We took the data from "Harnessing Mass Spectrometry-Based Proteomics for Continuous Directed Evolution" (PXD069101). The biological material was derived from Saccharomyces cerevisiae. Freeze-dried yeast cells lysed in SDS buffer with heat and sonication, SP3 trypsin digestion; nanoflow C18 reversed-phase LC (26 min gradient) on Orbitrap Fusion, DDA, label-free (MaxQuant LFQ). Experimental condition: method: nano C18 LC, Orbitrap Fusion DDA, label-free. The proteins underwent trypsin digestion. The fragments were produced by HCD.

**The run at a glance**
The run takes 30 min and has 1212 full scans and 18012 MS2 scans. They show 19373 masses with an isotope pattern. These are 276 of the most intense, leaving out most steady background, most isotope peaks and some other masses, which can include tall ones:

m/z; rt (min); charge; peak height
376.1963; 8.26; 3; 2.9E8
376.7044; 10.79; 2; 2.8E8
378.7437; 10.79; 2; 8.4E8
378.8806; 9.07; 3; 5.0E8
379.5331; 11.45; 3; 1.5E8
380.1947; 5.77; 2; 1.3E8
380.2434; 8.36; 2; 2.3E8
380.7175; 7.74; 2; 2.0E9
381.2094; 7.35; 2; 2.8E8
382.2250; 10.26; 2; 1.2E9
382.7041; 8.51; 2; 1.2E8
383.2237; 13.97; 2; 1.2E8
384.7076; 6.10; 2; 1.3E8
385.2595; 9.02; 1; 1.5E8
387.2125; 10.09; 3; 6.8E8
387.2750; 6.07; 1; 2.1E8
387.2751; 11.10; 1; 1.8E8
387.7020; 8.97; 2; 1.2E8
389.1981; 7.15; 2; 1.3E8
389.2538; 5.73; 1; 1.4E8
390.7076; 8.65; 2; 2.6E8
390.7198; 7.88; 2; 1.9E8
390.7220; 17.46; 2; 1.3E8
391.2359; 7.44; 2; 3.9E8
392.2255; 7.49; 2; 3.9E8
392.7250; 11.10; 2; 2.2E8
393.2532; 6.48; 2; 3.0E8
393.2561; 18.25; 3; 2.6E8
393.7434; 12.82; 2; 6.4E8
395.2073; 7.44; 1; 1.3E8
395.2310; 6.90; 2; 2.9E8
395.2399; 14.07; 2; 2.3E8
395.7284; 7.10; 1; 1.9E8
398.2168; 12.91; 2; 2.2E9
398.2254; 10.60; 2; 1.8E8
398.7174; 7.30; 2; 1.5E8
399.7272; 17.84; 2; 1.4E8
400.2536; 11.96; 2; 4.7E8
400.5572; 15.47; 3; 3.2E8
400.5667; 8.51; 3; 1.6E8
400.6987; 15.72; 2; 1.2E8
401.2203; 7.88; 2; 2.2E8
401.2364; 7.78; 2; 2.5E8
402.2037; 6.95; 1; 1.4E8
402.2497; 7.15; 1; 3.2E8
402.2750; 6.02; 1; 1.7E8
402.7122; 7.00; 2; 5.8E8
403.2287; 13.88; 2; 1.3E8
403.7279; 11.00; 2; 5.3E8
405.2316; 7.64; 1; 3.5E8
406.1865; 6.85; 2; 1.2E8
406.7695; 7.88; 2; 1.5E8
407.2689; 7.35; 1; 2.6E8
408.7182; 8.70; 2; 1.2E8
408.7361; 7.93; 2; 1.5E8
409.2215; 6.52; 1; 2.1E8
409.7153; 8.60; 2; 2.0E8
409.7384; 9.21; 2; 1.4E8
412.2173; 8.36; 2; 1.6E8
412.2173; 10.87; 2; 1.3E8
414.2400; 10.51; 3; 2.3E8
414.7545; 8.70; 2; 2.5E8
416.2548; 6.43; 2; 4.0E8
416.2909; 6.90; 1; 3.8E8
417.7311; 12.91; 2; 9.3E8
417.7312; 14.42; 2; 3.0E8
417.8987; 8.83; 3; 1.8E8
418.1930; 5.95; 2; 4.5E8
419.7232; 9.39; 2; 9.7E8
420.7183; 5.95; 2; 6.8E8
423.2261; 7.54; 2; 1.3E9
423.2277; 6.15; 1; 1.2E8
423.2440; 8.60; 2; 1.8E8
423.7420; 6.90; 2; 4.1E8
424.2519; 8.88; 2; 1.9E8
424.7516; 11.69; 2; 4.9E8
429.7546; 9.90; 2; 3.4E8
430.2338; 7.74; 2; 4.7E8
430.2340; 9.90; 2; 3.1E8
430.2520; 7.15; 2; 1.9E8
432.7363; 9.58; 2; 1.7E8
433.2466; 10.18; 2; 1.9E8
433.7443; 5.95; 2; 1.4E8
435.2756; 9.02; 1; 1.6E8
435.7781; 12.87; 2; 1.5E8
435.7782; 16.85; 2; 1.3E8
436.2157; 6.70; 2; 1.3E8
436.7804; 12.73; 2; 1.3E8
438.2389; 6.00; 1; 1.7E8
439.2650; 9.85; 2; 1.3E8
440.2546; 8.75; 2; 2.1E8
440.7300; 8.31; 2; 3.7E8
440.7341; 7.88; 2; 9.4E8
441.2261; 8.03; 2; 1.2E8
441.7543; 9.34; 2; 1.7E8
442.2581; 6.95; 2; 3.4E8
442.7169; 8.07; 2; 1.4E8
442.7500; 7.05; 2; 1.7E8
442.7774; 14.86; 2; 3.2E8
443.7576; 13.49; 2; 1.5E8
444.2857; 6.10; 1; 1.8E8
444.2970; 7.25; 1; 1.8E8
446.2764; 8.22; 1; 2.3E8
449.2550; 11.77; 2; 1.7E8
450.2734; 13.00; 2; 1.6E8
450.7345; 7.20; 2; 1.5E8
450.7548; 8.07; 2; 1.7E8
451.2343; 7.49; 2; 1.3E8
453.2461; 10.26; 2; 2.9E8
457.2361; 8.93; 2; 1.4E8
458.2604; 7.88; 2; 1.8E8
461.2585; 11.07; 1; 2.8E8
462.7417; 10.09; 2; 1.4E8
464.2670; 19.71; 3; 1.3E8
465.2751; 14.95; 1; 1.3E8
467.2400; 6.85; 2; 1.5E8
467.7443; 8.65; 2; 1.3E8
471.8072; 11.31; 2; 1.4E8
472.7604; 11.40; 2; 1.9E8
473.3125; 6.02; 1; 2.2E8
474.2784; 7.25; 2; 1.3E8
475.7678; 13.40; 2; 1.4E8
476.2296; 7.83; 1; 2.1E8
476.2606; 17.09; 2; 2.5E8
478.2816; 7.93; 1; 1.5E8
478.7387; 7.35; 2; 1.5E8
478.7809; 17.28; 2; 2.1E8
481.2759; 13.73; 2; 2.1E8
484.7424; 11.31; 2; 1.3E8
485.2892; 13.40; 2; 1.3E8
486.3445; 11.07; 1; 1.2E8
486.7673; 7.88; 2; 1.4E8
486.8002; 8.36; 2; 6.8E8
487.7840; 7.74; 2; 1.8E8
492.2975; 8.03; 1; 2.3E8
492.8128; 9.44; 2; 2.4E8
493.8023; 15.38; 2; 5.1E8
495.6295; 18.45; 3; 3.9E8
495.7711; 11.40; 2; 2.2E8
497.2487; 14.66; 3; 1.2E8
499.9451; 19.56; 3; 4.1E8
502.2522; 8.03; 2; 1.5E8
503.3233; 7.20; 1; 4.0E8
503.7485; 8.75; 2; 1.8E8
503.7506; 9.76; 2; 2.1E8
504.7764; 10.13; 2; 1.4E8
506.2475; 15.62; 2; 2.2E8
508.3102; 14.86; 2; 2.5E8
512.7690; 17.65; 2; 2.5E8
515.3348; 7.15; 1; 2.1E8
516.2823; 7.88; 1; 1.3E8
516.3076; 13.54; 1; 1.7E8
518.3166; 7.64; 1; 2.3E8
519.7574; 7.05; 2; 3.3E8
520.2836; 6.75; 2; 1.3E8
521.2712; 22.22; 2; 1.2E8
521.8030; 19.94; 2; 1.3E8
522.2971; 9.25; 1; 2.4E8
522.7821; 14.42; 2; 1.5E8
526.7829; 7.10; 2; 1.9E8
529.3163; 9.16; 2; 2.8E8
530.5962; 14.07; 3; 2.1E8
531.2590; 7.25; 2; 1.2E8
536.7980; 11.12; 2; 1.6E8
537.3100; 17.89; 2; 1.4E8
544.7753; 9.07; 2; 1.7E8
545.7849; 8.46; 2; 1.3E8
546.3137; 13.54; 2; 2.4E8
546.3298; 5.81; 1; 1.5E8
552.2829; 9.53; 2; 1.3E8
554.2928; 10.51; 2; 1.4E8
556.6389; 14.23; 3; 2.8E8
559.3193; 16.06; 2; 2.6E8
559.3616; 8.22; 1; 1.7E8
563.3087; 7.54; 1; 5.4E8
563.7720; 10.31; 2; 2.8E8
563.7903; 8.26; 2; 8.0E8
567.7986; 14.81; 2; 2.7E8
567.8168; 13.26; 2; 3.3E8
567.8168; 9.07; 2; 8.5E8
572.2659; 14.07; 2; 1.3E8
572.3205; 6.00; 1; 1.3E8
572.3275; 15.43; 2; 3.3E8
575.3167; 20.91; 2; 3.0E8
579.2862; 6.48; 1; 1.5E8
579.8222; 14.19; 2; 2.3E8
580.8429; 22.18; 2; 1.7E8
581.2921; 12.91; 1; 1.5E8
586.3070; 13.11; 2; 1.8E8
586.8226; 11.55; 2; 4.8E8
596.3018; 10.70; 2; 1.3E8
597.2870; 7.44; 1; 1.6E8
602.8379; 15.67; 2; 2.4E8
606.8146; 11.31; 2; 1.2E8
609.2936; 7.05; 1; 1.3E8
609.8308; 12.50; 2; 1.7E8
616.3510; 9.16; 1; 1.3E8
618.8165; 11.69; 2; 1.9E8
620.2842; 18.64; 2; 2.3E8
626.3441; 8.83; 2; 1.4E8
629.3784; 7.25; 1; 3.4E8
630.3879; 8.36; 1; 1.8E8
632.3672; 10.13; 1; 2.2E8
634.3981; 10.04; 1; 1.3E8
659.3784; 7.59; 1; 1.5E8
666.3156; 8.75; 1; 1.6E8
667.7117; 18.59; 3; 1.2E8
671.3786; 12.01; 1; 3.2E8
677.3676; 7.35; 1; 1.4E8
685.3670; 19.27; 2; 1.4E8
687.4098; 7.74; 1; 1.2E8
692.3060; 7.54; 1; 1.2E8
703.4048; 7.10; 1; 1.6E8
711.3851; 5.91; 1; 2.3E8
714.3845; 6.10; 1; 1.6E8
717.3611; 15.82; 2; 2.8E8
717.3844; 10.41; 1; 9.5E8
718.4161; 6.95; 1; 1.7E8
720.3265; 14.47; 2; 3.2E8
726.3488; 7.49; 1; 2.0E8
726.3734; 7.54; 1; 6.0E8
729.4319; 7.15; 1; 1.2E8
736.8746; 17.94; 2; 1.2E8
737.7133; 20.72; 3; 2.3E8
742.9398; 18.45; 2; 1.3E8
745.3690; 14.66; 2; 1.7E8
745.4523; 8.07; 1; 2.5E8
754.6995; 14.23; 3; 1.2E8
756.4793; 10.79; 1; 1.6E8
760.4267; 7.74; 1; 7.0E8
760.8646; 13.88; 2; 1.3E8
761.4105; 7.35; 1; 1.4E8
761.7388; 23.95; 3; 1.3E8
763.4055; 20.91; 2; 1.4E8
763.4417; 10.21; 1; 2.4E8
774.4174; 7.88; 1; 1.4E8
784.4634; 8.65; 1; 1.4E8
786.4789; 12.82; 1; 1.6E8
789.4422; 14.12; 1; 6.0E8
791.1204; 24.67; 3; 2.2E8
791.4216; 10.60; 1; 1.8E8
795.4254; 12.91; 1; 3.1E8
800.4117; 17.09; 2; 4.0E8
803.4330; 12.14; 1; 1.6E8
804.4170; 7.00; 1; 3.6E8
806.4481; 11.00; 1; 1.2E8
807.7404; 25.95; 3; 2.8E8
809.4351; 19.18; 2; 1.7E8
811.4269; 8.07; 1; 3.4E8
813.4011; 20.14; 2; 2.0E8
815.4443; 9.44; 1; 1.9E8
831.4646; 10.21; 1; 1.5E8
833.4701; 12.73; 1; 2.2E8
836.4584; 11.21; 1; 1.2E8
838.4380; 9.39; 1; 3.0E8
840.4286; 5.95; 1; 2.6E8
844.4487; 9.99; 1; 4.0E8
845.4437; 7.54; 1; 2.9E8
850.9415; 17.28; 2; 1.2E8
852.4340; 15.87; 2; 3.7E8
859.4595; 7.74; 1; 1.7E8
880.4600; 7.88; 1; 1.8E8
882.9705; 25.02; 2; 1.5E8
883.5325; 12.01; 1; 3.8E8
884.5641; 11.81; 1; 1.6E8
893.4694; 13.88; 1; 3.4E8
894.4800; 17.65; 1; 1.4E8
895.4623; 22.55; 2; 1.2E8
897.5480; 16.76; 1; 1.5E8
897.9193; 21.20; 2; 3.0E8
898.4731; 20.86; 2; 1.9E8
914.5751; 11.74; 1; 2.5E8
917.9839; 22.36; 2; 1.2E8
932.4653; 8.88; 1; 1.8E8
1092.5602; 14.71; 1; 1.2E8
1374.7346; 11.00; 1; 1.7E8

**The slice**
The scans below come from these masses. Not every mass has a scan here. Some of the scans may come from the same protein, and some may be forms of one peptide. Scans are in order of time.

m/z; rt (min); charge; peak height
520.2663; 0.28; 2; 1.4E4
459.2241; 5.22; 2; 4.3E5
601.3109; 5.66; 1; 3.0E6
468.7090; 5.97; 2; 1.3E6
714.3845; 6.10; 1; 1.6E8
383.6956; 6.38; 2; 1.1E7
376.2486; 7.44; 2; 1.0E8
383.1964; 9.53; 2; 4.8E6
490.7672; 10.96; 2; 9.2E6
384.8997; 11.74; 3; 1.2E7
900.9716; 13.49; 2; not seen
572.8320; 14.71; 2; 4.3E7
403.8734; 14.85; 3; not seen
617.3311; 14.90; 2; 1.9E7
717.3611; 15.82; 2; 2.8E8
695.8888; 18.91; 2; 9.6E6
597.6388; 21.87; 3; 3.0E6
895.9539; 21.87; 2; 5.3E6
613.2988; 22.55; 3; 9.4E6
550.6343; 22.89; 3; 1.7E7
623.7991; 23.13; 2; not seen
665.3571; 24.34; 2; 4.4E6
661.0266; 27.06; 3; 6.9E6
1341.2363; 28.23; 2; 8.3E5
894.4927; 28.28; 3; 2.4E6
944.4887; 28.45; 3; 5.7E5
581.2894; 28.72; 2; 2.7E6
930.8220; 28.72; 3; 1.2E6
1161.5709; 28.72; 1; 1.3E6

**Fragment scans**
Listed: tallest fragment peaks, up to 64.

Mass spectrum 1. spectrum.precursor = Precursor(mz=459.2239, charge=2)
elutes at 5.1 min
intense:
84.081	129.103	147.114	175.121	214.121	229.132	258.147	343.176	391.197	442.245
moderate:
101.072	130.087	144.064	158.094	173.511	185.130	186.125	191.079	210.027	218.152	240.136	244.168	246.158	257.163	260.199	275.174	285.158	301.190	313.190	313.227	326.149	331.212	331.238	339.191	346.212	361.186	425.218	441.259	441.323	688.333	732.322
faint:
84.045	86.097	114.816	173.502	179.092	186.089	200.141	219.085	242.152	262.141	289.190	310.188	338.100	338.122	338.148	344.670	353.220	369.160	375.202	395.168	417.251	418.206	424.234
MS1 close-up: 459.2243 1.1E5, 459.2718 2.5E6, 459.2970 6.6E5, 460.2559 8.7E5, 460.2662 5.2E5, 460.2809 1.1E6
Annotation:
129.103 → y1-H2O
84.081 → imm K-NH3
147.114 → y1
244.168 → y2
732.322 → y7
186.125 → b2
301.190 → y3
130.087 → y1-NH3
Likeliest peptide: GKNDSDGPK (0.90)

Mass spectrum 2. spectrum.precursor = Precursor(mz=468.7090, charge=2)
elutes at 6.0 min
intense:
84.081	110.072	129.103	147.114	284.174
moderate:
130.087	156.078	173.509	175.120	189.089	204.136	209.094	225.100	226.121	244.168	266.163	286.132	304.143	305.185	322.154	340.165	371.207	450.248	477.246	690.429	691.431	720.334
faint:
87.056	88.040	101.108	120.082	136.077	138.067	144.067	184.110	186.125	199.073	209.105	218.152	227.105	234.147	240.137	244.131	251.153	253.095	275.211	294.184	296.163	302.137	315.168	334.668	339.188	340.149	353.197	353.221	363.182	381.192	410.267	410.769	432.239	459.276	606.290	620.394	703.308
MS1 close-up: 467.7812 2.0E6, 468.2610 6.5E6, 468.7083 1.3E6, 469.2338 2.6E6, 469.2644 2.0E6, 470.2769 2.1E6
Annotation:
477.246 → y4
720.334 → y6
175.120 → y1
189.089 → a2
606.290 → y5
88.040 → a1
199.073 → b2-H2O
87.056 → imm N
703.308 → y6-NH3
Likeliest peptide: DTNESTNR (0.90)

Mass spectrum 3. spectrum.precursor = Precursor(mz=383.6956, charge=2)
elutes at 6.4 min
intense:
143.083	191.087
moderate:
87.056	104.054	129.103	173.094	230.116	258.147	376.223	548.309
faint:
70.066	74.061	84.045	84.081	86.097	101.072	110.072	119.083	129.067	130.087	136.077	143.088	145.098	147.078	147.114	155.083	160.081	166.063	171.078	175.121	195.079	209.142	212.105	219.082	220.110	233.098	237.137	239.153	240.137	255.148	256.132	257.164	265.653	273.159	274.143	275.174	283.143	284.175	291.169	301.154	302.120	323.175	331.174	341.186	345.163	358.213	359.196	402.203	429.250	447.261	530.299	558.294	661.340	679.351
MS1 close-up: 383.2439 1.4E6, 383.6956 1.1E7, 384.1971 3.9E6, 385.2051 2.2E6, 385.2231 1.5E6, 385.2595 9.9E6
Annotation:
191.087 → a2
548.309 → y5
376.223 → y3
258.147 → y2-NH3
129.103 → y1-H2O
104.054 → imm M
147.114 → y1
84.081 → imm K-NH3
447.261 → y4
257.164 → y2-H2O
275.174 → y2
219.082 → b2
74.061 → imm T
101.072 → imm Q
130.087 → y1-NH3
84.045 → imm Q-NH3
530.299 → y5-H2O
256.132 → internal TAT-H2O
429.250 → y4-H2O
274.143 → internal TAT
358.213 → y3-H2O
283.143 → internal ATQ-H2O
331.174 → y6-H2O 2+
302.120 → b3-H2O
402.203 → internal TATQ
661.340 → y6-H2O
679.351 → y6
359.196 → y3-NH3
265.653 → y5-H2O 2+
301.154 → internal ATQ
Likeliest peptide: SMTATQK (0.99)

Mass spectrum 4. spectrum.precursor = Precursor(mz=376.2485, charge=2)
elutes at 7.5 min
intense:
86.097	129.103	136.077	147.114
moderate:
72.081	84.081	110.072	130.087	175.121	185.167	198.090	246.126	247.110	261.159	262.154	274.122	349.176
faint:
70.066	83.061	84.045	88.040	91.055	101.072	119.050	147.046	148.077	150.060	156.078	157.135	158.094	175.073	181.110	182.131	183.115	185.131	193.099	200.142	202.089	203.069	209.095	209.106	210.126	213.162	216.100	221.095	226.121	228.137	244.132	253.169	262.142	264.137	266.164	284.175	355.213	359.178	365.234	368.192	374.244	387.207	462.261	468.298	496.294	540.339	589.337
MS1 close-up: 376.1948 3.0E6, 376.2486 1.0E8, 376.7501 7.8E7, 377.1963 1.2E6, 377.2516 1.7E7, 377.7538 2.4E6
Annotation:
86.097 → imm L/I
129.103 → y1-H2O
147.114 → y1
84.081 → imm K-NH3
110.072 → imm H
130.087 → y1-NH3
185.167 → a2
72.081 → imm V
284.175 → y2
266.164 → y2-H2O
355.213 → y3
213.162 → b2
468.298 → y4
Likeliest peptide: IVAIAHK (0.70)

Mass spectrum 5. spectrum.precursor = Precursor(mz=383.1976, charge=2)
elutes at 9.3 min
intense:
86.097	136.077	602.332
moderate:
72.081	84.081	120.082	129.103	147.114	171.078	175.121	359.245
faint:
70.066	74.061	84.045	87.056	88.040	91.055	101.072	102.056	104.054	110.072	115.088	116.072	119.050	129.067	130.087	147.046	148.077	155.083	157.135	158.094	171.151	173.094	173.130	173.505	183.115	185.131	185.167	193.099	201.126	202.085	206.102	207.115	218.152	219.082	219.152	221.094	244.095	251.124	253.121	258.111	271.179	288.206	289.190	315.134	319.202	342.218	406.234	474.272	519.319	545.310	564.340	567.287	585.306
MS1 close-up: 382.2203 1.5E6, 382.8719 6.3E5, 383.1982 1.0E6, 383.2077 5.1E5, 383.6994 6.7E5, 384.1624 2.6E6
Annotation:
86.097 → imm L/I
129.103 → y1-H2O
147.114 → y1
84.081 → imm K-NH3
219.082 → a2
130.087 → y1-NH3
201.126 → y2-NH3
218.152 → y2
406.234 → y4
519.319 → y5
104.054 → imm M
74.061 → imm T
88.040 → a1
319.202 → y3
Likeliest peptide: DMLSTAK (0.99)

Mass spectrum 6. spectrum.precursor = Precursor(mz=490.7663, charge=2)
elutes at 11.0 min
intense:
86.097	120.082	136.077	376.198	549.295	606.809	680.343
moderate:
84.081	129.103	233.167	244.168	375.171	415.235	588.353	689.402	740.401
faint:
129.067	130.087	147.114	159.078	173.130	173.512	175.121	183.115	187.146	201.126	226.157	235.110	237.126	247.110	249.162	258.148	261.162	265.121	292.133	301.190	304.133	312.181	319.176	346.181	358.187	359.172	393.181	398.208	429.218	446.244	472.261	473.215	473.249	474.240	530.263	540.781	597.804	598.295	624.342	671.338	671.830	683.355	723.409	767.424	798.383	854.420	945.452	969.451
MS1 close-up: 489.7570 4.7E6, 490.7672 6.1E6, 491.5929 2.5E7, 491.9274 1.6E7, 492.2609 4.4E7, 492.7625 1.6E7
Annotation:
86.097 → imm L/I
136.077 → imm Y
376.198 → y4
588.353 → y6
689.402 → y7
375.171 → b4-H2O
175.121 → y1
474.240 → b5-H2O
393.181 → b4
446.244 → y9-H2O 2+
292.133 → b3
472.261 → y5-NH3
319.176 → y3
129.067 → b2
258.148 → internal IGS
358.187 → y4-H2O
359.172 → y4-NH3
Likeliest peptide: AGYTVIGSGR (0.99)

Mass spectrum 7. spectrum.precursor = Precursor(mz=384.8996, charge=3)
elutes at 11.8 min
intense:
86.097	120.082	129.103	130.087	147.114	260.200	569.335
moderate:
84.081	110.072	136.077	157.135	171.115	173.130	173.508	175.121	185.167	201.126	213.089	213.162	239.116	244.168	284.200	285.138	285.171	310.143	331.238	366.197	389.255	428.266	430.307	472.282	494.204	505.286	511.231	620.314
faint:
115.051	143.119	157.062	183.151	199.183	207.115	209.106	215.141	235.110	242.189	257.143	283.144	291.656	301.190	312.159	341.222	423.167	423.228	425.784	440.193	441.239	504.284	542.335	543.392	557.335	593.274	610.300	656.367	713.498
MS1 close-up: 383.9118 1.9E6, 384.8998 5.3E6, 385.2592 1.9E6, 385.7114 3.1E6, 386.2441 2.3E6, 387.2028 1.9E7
Annotation:
86.097 → imm L/I
147.114 → y1
129.103 → y1-H2O
260.200 → y2
130.087 → y1-NH3
331.238 → y3
84.081 → imm K-NH3
110.072 → imm H
430.307 → y4
511.231 → b5
284.200 → internal AVL
494.204 → b5-NH3
610.300 → b6
713.498 → y7
593.274 → b6-NH3
440.193 → b4
543.392 → y5
242.189 → y2-H2O
425.784 → y8 2+
423.167 → b4-NH3
Likeliest peptide: SNTHAVLVALK (0.99)

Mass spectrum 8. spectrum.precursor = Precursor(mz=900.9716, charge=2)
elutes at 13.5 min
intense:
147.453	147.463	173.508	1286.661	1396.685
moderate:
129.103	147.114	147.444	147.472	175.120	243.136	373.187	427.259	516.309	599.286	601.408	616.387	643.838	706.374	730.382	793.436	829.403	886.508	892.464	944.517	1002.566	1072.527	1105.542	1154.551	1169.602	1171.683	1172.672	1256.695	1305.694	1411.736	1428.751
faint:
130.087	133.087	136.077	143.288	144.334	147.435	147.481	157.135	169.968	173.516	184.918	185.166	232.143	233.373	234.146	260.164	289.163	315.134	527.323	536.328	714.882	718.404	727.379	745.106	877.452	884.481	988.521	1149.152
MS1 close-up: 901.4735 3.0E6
Annotation:
373.187 → b3
892.464 → precursor-NH3 2+
175.120 → y1
1428.751 → y14
1072.527 → y11-NH3
1411.736 → b13
706.374 → b13 2+
599.286 → b5
289.163 → y3
714.882 → y14 2+
988.521 → y10
884.481 → y9-NH3
232.143 → y2
Likeliest peptide: SERPELTSAQNVVTGGR (0.90)

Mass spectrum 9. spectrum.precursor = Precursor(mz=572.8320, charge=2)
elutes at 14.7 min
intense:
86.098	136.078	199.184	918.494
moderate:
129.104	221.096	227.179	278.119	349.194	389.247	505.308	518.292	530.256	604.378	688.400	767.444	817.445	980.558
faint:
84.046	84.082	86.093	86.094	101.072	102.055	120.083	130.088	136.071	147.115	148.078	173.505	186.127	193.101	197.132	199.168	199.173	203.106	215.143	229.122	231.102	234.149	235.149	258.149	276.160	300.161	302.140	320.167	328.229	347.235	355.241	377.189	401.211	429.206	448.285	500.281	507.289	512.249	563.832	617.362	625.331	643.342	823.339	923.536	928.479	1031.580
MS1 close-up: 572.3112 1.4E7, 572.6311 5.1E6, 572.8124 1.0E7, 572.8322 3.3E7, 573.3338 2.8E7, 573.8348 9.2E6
Annotation:
86.098 → imm L/I
199.184 → a2
918.494 → y8
227.179 → b2
688.400 → y6
129.104 → y1-H2O
817.445 → y7
389.247 → y3
518.292 → y4
302.140 → internal TEA
617.362 → y5
231.102 → internal TE
1031.580 → y9
147.115 → y1
203.106 → internal TE-CO
276.160 → y2
507.289 → y9-H2O 2+
401.211 → internal TEAV
258.149 → y2-H2O
563.832 → precursor-H2O 2+
300.161 → internal EAV
215.143 → internal IT
84.082 → imm K-NH3
328.229 → b3
500.281 → y4-H2O
130.088 → y1-NH3
229.122 → internal VE
429.206 → internal EAVE
84.046 → imm E-H2O
197.132 → internal IT-H2O
Likeliest peptide: IITEAVEIEK (0.99)

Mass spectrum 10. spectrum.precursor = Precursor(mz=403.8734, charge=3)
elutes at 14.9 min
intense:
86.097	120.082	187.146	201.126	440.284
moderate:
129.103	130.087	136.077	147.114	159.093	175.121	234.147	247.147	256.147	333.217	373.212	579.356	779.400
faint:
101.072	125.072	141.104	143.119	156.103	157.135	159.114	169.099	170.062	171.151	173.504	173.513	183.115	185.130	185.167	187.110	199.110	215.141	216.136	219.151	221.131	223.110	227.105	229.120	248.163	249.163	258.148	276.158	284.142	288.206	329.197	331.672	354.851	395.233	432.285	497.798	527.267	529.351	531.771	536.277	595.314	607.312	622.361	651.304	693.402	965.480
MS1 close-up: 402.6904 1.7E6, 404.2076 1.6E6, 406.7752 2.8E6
Annotation:
120.082 → imm F
129.103 → y1-H2O
147.114 → y1
373.212 → y3
136.077 → imm Y
130.087 → y1-NH3
159.093 → imm W
779.400 → y6
536.277 → y4
651.304 → y5
258.148 → y2-H2O
187.110 → y3 2+
531.771 → y8 2+
965.480 → y7
354.851 → y8 3+
527.267 → internal PWKD
276.158 → y2
Likeliest peptide: FPWKDYPEK (0.99)

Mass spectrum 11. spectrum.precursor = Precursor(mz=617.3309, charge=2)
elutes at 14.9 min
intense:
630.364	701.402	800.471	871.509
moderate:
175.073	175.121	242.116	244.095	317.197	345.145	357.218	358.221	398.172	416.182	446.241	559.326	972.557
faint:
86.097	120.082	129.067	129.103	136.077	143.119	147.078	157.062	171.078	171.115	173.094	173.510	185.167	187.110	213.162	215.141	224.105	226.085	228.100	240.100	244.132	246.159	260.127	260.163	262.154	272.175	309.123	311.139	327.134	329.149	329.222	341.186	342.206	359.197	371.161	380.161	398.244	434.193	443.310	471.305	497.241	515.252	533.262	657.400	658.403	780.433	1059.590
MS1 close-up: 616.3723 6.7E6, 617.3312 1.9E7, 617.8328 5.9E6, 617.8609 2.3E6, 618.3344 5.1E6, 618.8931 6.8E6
Annotation: no ion series assigned
Likeliest peptide: unidentified

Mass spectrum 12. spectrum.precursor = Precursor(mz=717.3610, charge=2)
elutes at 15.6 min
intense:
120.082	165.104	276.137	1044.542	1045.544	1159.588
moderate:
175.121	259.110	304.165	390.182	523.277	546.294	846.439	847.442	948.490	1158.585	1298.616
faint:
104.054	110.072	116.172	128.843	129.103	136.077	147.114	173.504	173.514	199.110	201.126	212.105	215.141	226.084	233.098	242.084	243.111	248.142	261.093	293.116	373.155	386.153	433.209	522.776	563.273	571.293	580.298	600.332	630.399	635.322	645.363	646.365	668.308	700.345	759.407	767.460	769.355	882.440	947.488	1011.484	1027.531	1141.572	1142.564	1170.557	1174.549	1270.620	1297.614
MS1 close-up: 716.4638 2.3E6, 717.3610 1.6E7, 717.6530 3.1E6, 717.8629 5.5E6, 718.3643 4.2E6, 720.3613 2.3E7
Annotation:
120.082 → imm F
276.137 → b2
1044.542 → y9
259.110 → b2-NH3
1158.585 → y10
390.182 → b3
304.165 → y2
546.294 → y4
175.121 → y1
846.439 → y7
373.155 → b3-NH3
433.209 → y3
243.111 → internal QN
522.776 → y9 2+
947.488 → y8
759.407 → y6
645.363 → y5
212.105 → internal NP
248.142 → a2
199.110 → internal PT
Likeliest peptide: FQNPTSNVLEER (0.99)
Probable co-eluting peptide: MEYEITNYSER (2+), giving b2 261.093, y5 668.308, y6 769.355, y7 882.440, y8 1011.484, y9 1174.549

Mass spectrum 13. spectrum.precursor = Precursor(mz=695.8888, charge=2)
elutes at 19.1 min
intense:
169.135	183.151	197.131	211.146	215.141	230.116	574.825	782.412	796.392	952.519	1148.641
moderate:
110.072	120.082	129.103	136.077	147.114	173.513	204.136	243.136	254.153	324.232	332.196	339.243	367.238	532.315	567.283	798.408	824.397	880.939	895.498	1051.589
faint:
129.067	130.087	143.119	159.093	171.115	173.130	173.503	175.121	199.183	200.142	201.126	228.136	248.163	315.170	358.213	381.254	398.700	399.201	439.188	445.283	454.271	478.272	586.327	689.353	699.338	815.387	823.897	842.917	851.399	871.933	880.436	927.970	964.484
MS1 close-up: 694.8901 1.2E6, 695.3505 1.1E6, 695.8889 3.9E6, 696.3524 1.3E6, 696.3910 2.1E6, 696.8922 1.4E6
Annotation:
952.519 → y9
574.825 → y11 2+
169.135 → internal PV-CO
215.141 → a2
782.412 → y7
211.146 → internal IP
197.131 → internal PV
183.151 → internal IP-CO
1148.641 → y11
254.153 → internal PVG
129.103 → y1-H2O
1051.589 → y10
204.136 → y2
147.114 → y1
332.196 → y3
136.077 → imm Y
243.136 → b2
367.238 → internal IPVG
532.315 → y5
895.498 → y8
201.126 → internal IS
173.130 → internal IS-CO
445.283 → y4
315.170 → y3-NH3
143.119 → internal GI-CO
130.087 → y1-NH3
454.271 → internal PVGIS
171.115 → internal GI
478.272 → b5-H2O
Likeliest peptide: EIPVGISYSIQGK (0.99)

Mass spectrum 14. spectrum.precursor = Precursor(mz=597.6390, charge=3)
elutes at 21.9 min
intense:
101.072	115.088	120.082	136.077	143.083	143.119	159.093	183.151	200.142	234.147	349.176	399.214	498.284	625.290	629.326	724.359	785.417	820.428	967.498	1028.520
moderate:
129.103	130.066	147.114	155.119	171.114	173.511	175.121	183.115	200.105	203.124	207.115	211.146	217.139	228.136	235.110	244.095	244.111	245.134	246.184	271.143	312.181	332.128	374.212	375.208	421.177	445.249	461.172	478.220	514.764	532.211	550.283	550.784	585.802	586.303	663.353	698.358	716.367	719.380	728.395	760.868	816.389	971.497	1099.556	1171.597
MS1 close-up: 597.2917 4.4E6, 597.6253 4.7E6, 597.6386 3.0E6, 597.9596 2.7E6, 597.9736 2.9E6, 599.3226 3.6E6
Annotation:
120.082 → imm F
136.077 → imm Y
625.290 → y5
143.119 → a2
234.147 → y2
724.359 → y6
349.176 → y3
129.103 → y1-H2O
171.114 → b2
374.212 → internal PIY
478.220 → y4
147.114 → y1
445.249 → internal PIYA
Likeliest peptide: AVPIYATTSYVFEN[Deamidated]SK (0.90)

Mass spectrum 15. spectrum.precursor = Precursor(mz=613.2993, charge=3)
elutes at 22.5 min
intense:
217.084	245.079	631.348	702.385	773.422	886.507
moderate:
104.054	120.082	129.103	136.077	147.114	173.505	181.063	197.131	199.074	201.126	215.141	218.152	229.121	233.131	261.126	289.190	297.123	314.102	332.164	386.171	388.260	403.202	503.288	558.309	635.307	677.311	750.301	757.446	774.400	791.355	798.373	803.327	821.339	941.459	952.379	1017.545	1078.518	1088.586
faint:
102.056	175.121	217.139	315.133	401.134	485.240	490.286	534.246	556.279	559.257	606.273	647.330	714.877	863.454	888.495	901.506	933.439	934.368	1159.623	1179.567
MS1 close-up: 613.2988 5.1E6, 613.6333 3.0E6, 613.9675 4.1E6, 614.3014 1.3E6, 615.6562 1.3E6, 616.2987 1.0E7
Annotation:
773.422 → y8
702.385 → y7
217.084 → a2
245.079 → b2
886.507 → y9
631.348 → y6
821.339 → b8
136.077 → imm Y
104.054 → imm M
503.288 → y5
332.164 → internal PYA
289.190 → y3
1017.545 → y10
201.126 → y2-NH3
952.379 → b9
129.103 → y1-H2O
403.202 → internal PYAA
147.114 → y1
233.131 → internal PY-CO
803.327 → b8-H2O
388.260 → y4
314.102 → b3-H2O
261.126 → internal PY
1088.586 → y11
218.152 → y2
386.171 → internal AAQD
750.301 → b7
315.133 → internal AQD
934.368 → b9-H2O
401.134 → b4-H2O
102.056 → imm E
534.246 → internal PYAAM
1159.623 → y12
647.330 → internal PYAAML
Likeliest peptide: DESSPYAAMLAAQDVAAK (0.99)

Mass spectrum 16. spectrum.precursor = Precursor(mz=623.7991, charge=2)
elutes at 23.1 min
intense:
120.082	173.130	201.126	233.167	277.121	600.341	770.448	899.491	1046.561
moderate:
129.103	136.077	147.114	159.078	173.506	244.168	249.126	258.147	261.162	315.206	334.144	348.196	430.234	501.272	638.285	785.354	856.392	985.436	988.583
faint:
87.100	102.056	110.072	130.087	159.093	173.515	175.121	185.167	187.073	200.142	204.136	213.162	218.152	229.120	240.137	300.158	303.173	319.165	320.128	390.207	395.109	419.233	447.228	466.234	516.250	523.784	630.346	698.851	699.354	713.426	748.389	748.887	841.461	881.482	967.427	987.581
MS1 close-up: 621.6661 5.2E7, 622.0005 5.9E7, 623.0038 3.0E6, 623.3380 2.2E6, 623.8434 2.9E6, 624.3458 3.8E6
Annotation:
120.082 → imm F
233.167 → a2
261.162 → b2
985.436 → y9
856.392 → y8
147.114 → y1
638.285 → y6
129.103 → y1-H2O
785.354 → y7
204.136 → y2
466.234 → y4
130.087 → y1-NH3
967.427 → y9-H2O
319.165 → y3
390.207 → b3
102.056 → imm E
320.128 → internal FGD
Likeliest peptide: LFEAFGDFDGK picked at isotope +1 (0.90)

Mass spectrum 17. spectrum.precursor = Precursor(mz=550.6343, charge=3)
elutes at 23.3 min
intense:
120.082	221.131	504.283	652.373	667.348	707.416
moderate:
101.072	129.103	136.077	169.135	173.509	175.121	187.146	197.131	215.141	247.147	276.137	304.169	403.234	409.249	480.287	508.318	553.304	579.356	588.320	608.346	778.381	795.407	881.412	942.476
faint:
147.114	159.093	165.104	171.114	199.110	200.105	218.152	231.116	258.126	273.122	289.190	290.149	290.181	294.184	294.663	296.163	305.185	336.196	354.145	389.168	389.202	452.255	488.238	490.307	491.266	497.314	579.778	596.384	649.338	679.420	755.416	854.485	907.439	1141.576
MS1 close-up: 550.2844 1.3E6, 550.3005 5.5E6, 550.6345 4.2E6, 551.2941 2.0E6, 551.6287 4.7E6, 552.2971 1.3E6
Annotation: no ion series assigned
Likeliest peptide: unknown

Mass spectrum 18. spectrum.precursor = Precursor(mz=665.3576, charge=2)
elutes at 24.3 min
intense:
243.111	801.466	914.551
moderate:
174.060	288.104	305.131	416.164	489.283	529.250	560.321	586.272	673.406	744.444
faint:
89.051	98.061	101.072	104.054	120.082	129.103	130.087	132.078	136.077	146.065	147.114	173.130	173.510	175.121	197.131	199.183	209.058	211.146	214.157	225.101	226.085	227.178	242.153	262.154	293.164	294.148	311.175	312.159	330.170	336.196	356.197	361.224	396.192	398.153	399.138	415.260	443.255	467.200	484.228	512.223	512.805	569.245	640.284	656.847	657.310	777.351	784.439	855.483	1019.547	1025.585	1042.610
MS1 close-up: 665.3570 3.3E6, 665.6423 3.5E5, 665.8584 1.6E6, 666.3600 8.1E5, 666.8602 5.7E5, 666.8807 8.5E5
Annotation:
801.466 → y8
243.111 → internal NQ
914.551 → y9
416.164 → b3
560.321 → y5
673.406 → y6
174.060 → b1
288.104 → b2
529.250 → b4
744.444 → y7
586.272 → b5
489.283 → y4
262.154 → y2
146.065 → a1
361.224 → y3
175.121 → y1
399.138 → b3-NH3
657.310 → b6
1042.610 → y10
104.054 → imm M
512.223 → b4-NH3
512.805 → y10-H2O 2+
569.245 → b5-NH3
398.153 → b3-H2O
356.197 → internal NQL
1025.585 → y10-NH3
242.153 → internal QL
214.157 → internal QL-CO
784.439 → y8-NH3
656.847 → precursor-NH3 2+
101.072 → imm Q
640.284 → b6-NH3
Likeliest peptide: [Acetyl]-MNQLGALAQVSR (0.99)

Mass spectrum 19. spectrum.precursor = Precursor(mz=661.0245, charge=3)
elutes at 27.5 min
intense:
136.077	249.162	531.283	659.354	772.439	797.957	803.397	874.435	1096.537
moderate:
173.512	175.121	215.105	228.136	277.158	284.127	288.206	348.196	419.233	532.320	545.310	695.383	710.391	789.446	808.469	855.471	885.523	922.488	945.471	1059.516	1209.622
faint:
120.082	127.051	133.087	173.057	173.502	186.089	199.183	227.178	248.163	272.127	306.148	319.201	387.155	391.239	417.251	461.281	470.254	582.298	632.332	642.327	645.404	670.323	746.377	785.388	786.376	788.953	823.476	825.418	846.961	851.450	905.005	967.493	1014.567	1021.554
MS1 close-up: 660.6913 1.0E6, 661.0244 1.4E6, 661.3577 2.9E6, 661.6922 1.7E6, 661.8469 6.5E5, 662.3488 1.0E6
Annotation:
797.957 → y13 2+
659.354 → y5
1096.537 → b10
772.439 → y6
855.471 → y14 2+
1209.622 → b11
885.523 → y7
710.391 → internal PVRDLE
545.310 → y4
228.136 → internal IN
288.206 → y2
789.446 → y13-NH3 2+
215.105 → internal DV
175.121 → y1
199.183 → internal II-CO
642.327 → y5-NH3
905.005 → y15 2+
272.127 → b3
387.155 → b4
173.057 → b2
1014.567 → y8
227.178 → internal II
846.961 → y14-NH3 2+
417.251 → y3
967.493 → b9
788.953 → y13-H2O 2+
Likeliest peptide: GDVDPVRDLEIINQELR (0.99)

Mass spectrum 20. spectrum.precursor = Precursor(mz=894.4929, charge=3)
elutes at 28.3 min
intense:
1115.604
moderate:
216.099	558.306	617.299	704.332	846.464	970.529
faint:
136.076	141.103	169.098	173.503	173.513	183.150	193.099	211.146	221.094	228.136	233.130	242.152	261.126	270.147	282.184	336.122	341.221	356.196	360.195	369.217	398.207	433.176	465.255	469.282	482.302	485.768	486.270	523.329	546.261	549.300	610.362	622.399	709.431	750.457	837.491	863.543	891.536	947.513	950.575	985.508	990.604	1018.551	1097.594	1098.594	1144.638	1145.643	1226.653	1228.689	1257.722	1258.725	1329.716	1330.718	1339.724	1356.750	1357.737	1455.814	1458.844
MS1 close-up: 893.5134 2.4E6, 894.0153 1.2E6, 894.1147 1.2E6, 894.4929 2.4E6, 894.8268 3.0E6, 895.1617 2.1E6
Annotation:
1115.604 → y11
846.464 → y8
617.299 → b6
704.332 → b7
558.306 → y11 2+
947.513 → y9
270.147 → internal PAT
169.098 → internal PA
282.184 → internal PLA
1228.689 → y12
336.122 → b3
1098.594 → b11
228.136 → internal QV
622.399 → internal PALLQV
549.300 → y11-H2O 2+
193.099 → a2
523.329 → internal PALLQ
242.152 → internal LQ
211.146 → internal PL
183.150 → internal PL-CO
1018.551 → y10
985.508 → b10
1356.750 → y13
1097.594 → y11-H2O
136.076 → imm Y
221.094 → b2
465.255 → y9-H2O 2+
341.221 → internal LQV
369.217 → internal PLAS
356.196 → internal QVQ
141.103 → internal PA-CO
1226.653 → b12
469.282 → internal LQVQ
546.261 → b5
433.176 → b4
1455.814 → y14
1339.724 → y13-NH3
Likeliest peptide: GYDPLASPALLQVQIPATPTSLETAK (0.99)

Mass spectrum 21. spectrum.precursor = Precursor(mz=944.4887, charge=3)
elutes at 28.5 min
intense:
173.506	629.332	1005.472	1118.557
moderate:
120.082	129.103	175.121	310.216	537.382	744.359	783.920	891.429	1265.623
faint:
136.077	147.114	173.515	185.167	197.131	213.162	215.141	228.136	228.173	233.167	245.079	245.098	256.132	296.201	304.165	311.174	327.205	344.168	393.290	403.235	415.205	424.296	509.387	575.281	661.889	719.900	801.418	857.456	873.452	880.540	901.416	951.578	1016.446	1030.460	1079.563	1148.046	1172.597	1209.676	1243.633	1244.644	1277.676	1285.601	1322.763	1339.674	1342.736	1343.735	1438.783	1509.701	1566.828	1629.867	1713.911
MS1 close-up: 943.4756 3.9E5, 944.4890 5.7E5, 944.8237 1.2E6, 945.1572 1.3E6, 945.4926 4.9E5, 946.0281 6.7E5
Annotation:
629.332 → y5
1005.472 → y8
1118.557 → y9
744.359 → y6
891.429 → y7
537.382 → b5
310.216 → internal PVL
120.082 → imm F
175.121 → y1
783.920 → b16 2+
1265.623 → y10
857.456 → b17 2+
197.131 → internal VP
344.168 → internal PM[Oxidation]V
424.296 → b4
245.098 → internal PM[Oxidation]
403.235 → y3
509.387 → a5
228.173 → b2
245.079 → internal DE
1322.763 → b14
304.165 → y2
1209.676 → b13
1509.701 → y12
415.205 → internal PM[Oxidation]VA
1566.828 → b16
951.578 → b9
185.167 → internal VL-CO
1713.911 → b17
228.136 → internal IN
1148.046 → y21 2+
880.540 → b8
213.162 → internal VL
661.889 → b14 2+
296.201 → internal VPV
Likeliest peptide: KVPVLPM[Oxidation]VAGGSGLDEFINFDPEVER (0.98)

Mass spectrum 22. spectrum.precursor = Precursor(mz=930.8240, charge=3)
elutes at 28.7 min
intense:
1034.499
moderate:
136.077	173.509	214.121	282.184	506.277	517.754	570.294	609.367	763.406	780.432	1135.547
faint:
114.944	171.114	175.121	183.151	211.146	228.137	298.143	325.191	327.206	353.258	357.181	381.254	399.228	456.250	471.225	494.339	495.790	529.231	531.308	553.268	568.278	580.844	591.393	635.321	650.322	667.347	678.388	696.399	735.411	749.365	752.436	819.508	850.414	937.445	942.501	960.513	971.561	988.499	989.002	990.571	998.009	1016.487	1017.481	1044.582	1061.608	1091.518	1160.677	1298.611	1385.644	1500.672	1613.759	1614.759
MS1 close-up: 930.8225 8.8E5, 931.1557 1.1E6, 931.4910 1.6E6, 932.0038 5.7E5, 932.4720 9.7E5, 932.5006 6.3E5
Annotation: no ion series assigned
Likeliest peptide: unassigned

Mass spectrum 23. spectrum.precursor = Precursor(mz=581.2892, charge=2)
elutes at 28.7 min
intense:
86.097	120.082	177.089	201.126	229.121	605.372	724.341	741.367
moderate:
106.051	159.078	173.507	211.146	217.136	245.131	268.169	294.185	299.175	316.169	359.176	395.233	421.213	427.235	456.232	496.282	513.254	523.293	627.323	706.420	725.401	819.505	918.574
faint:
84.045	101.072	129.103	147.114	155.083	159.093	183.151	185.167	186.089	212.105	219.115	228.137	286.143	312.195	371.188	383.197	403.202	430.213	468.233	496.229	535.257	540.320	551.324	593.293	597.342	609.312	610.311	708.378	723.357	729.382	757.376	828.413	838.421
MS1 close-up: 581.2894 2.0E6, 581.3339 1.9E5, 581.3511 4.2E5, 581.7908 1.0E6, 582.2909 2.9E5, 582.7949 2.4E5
Annotation:
201.126 → a2
120.082 → imm F
741.367 → b7
724.341 → b7-NH3
177.089 → y2
86.097 → imm L/I
229.121 → b2
106.051 → y1
217.136 → internal PF-CO
421.213 → y4
245.131 → internal PF
456.232 → internal PLMN
496.282 → b5
627.323 → b6
268.169 → internal LGP
316.169 → internal PFA
159.078 → y2-H2O
211.146 → internal PL
359.176 → internal LMN
838.421 → b8
286.143 → b3
183.151 → internal PL-CO
403.202 → y4-H2O
723.357 → b7-H2O
535.257 → y5
430.213 → internal NPFA
212.105 → internal NP
155.083 → internal GP
219.115 → internal FA
609.312 → b6-H2O
383.197 → b4
Likeliest peptide: DLGPLMNPFAS (0.99)

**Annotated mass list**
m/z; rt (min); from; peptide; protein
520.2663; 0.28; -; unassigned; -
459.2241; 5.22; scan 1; GKNDSDGPK; TIF11
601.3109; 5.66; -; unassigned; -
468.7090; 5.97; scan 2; DTNESTNR; ERV25
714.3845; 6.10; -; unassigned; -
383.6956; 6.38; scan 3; SMTATQK; TDH2 (or a close relative)
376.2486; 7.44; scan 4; IVAIAHK (uncertain); MET17, if the peptide is right
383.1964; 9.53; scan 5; DMLSTAK; FAA4
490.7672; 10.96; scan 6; AGYTVIGSGR; ARI1
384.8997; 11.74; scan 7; SNTHAVLVALK; PRE5
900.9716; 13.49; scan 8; SERPELTSAQNVVTGGR; AIM45
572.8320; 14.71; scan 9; IITEAVEIEK; RNR4
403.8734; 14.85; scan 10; FPWKDYPEK; MET17
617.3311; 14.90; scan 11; unassigned; -
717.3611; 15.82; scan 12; FQNPTSNVLEER; MET17
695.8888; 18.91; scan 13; EIPVGISYSIQGK; ADE12
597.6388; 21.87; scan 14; AVPIYATTSYVFEN[Deamidated]SK; MET17
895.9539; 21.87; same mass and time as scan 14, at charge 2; AVPIYATTSYVFEN[Deamidated]SK; MET17
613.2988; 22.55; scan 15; DESSPYAAMLAAQDVAAK; RPS14A (or a close relative)
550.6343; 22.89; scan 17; unassigned; -
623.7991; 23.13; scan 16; LFEAFGDFDGK picked at isotope +1; -
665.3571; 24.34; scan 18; [Acetyl]-MNQLGALAQVSR; YIP3
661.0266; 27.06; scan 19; GDVDPVRDLEIINQELR; OLA1
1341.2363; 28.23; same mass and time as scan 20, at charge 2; GYDPLASPALLQVQIPATPTSLETAK; ARO4
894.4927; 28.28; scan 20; GYDPLASPALLQVQIPATPTSLETAK; ARO4
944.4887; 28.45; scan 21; KVPVLPM[Oxidation]VAGGSGLDEFINFDPEVER; ILV2
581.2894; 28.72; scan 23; DLGPLMNPFAS; MET17
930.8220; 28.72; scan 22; unassigned; -
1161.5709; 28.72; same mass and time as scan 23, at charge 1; DLGPLMNPFAS; MET17

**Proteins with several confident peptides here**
- Scans 10, 12, 14 and 23: 4 peptides of Homocysteine/cysteine synthase (MET17, P06106). These scans cover residues 26-41, 59-70, 228-236 and 272-282 of its 444 residues. Scan 4 may belong here too.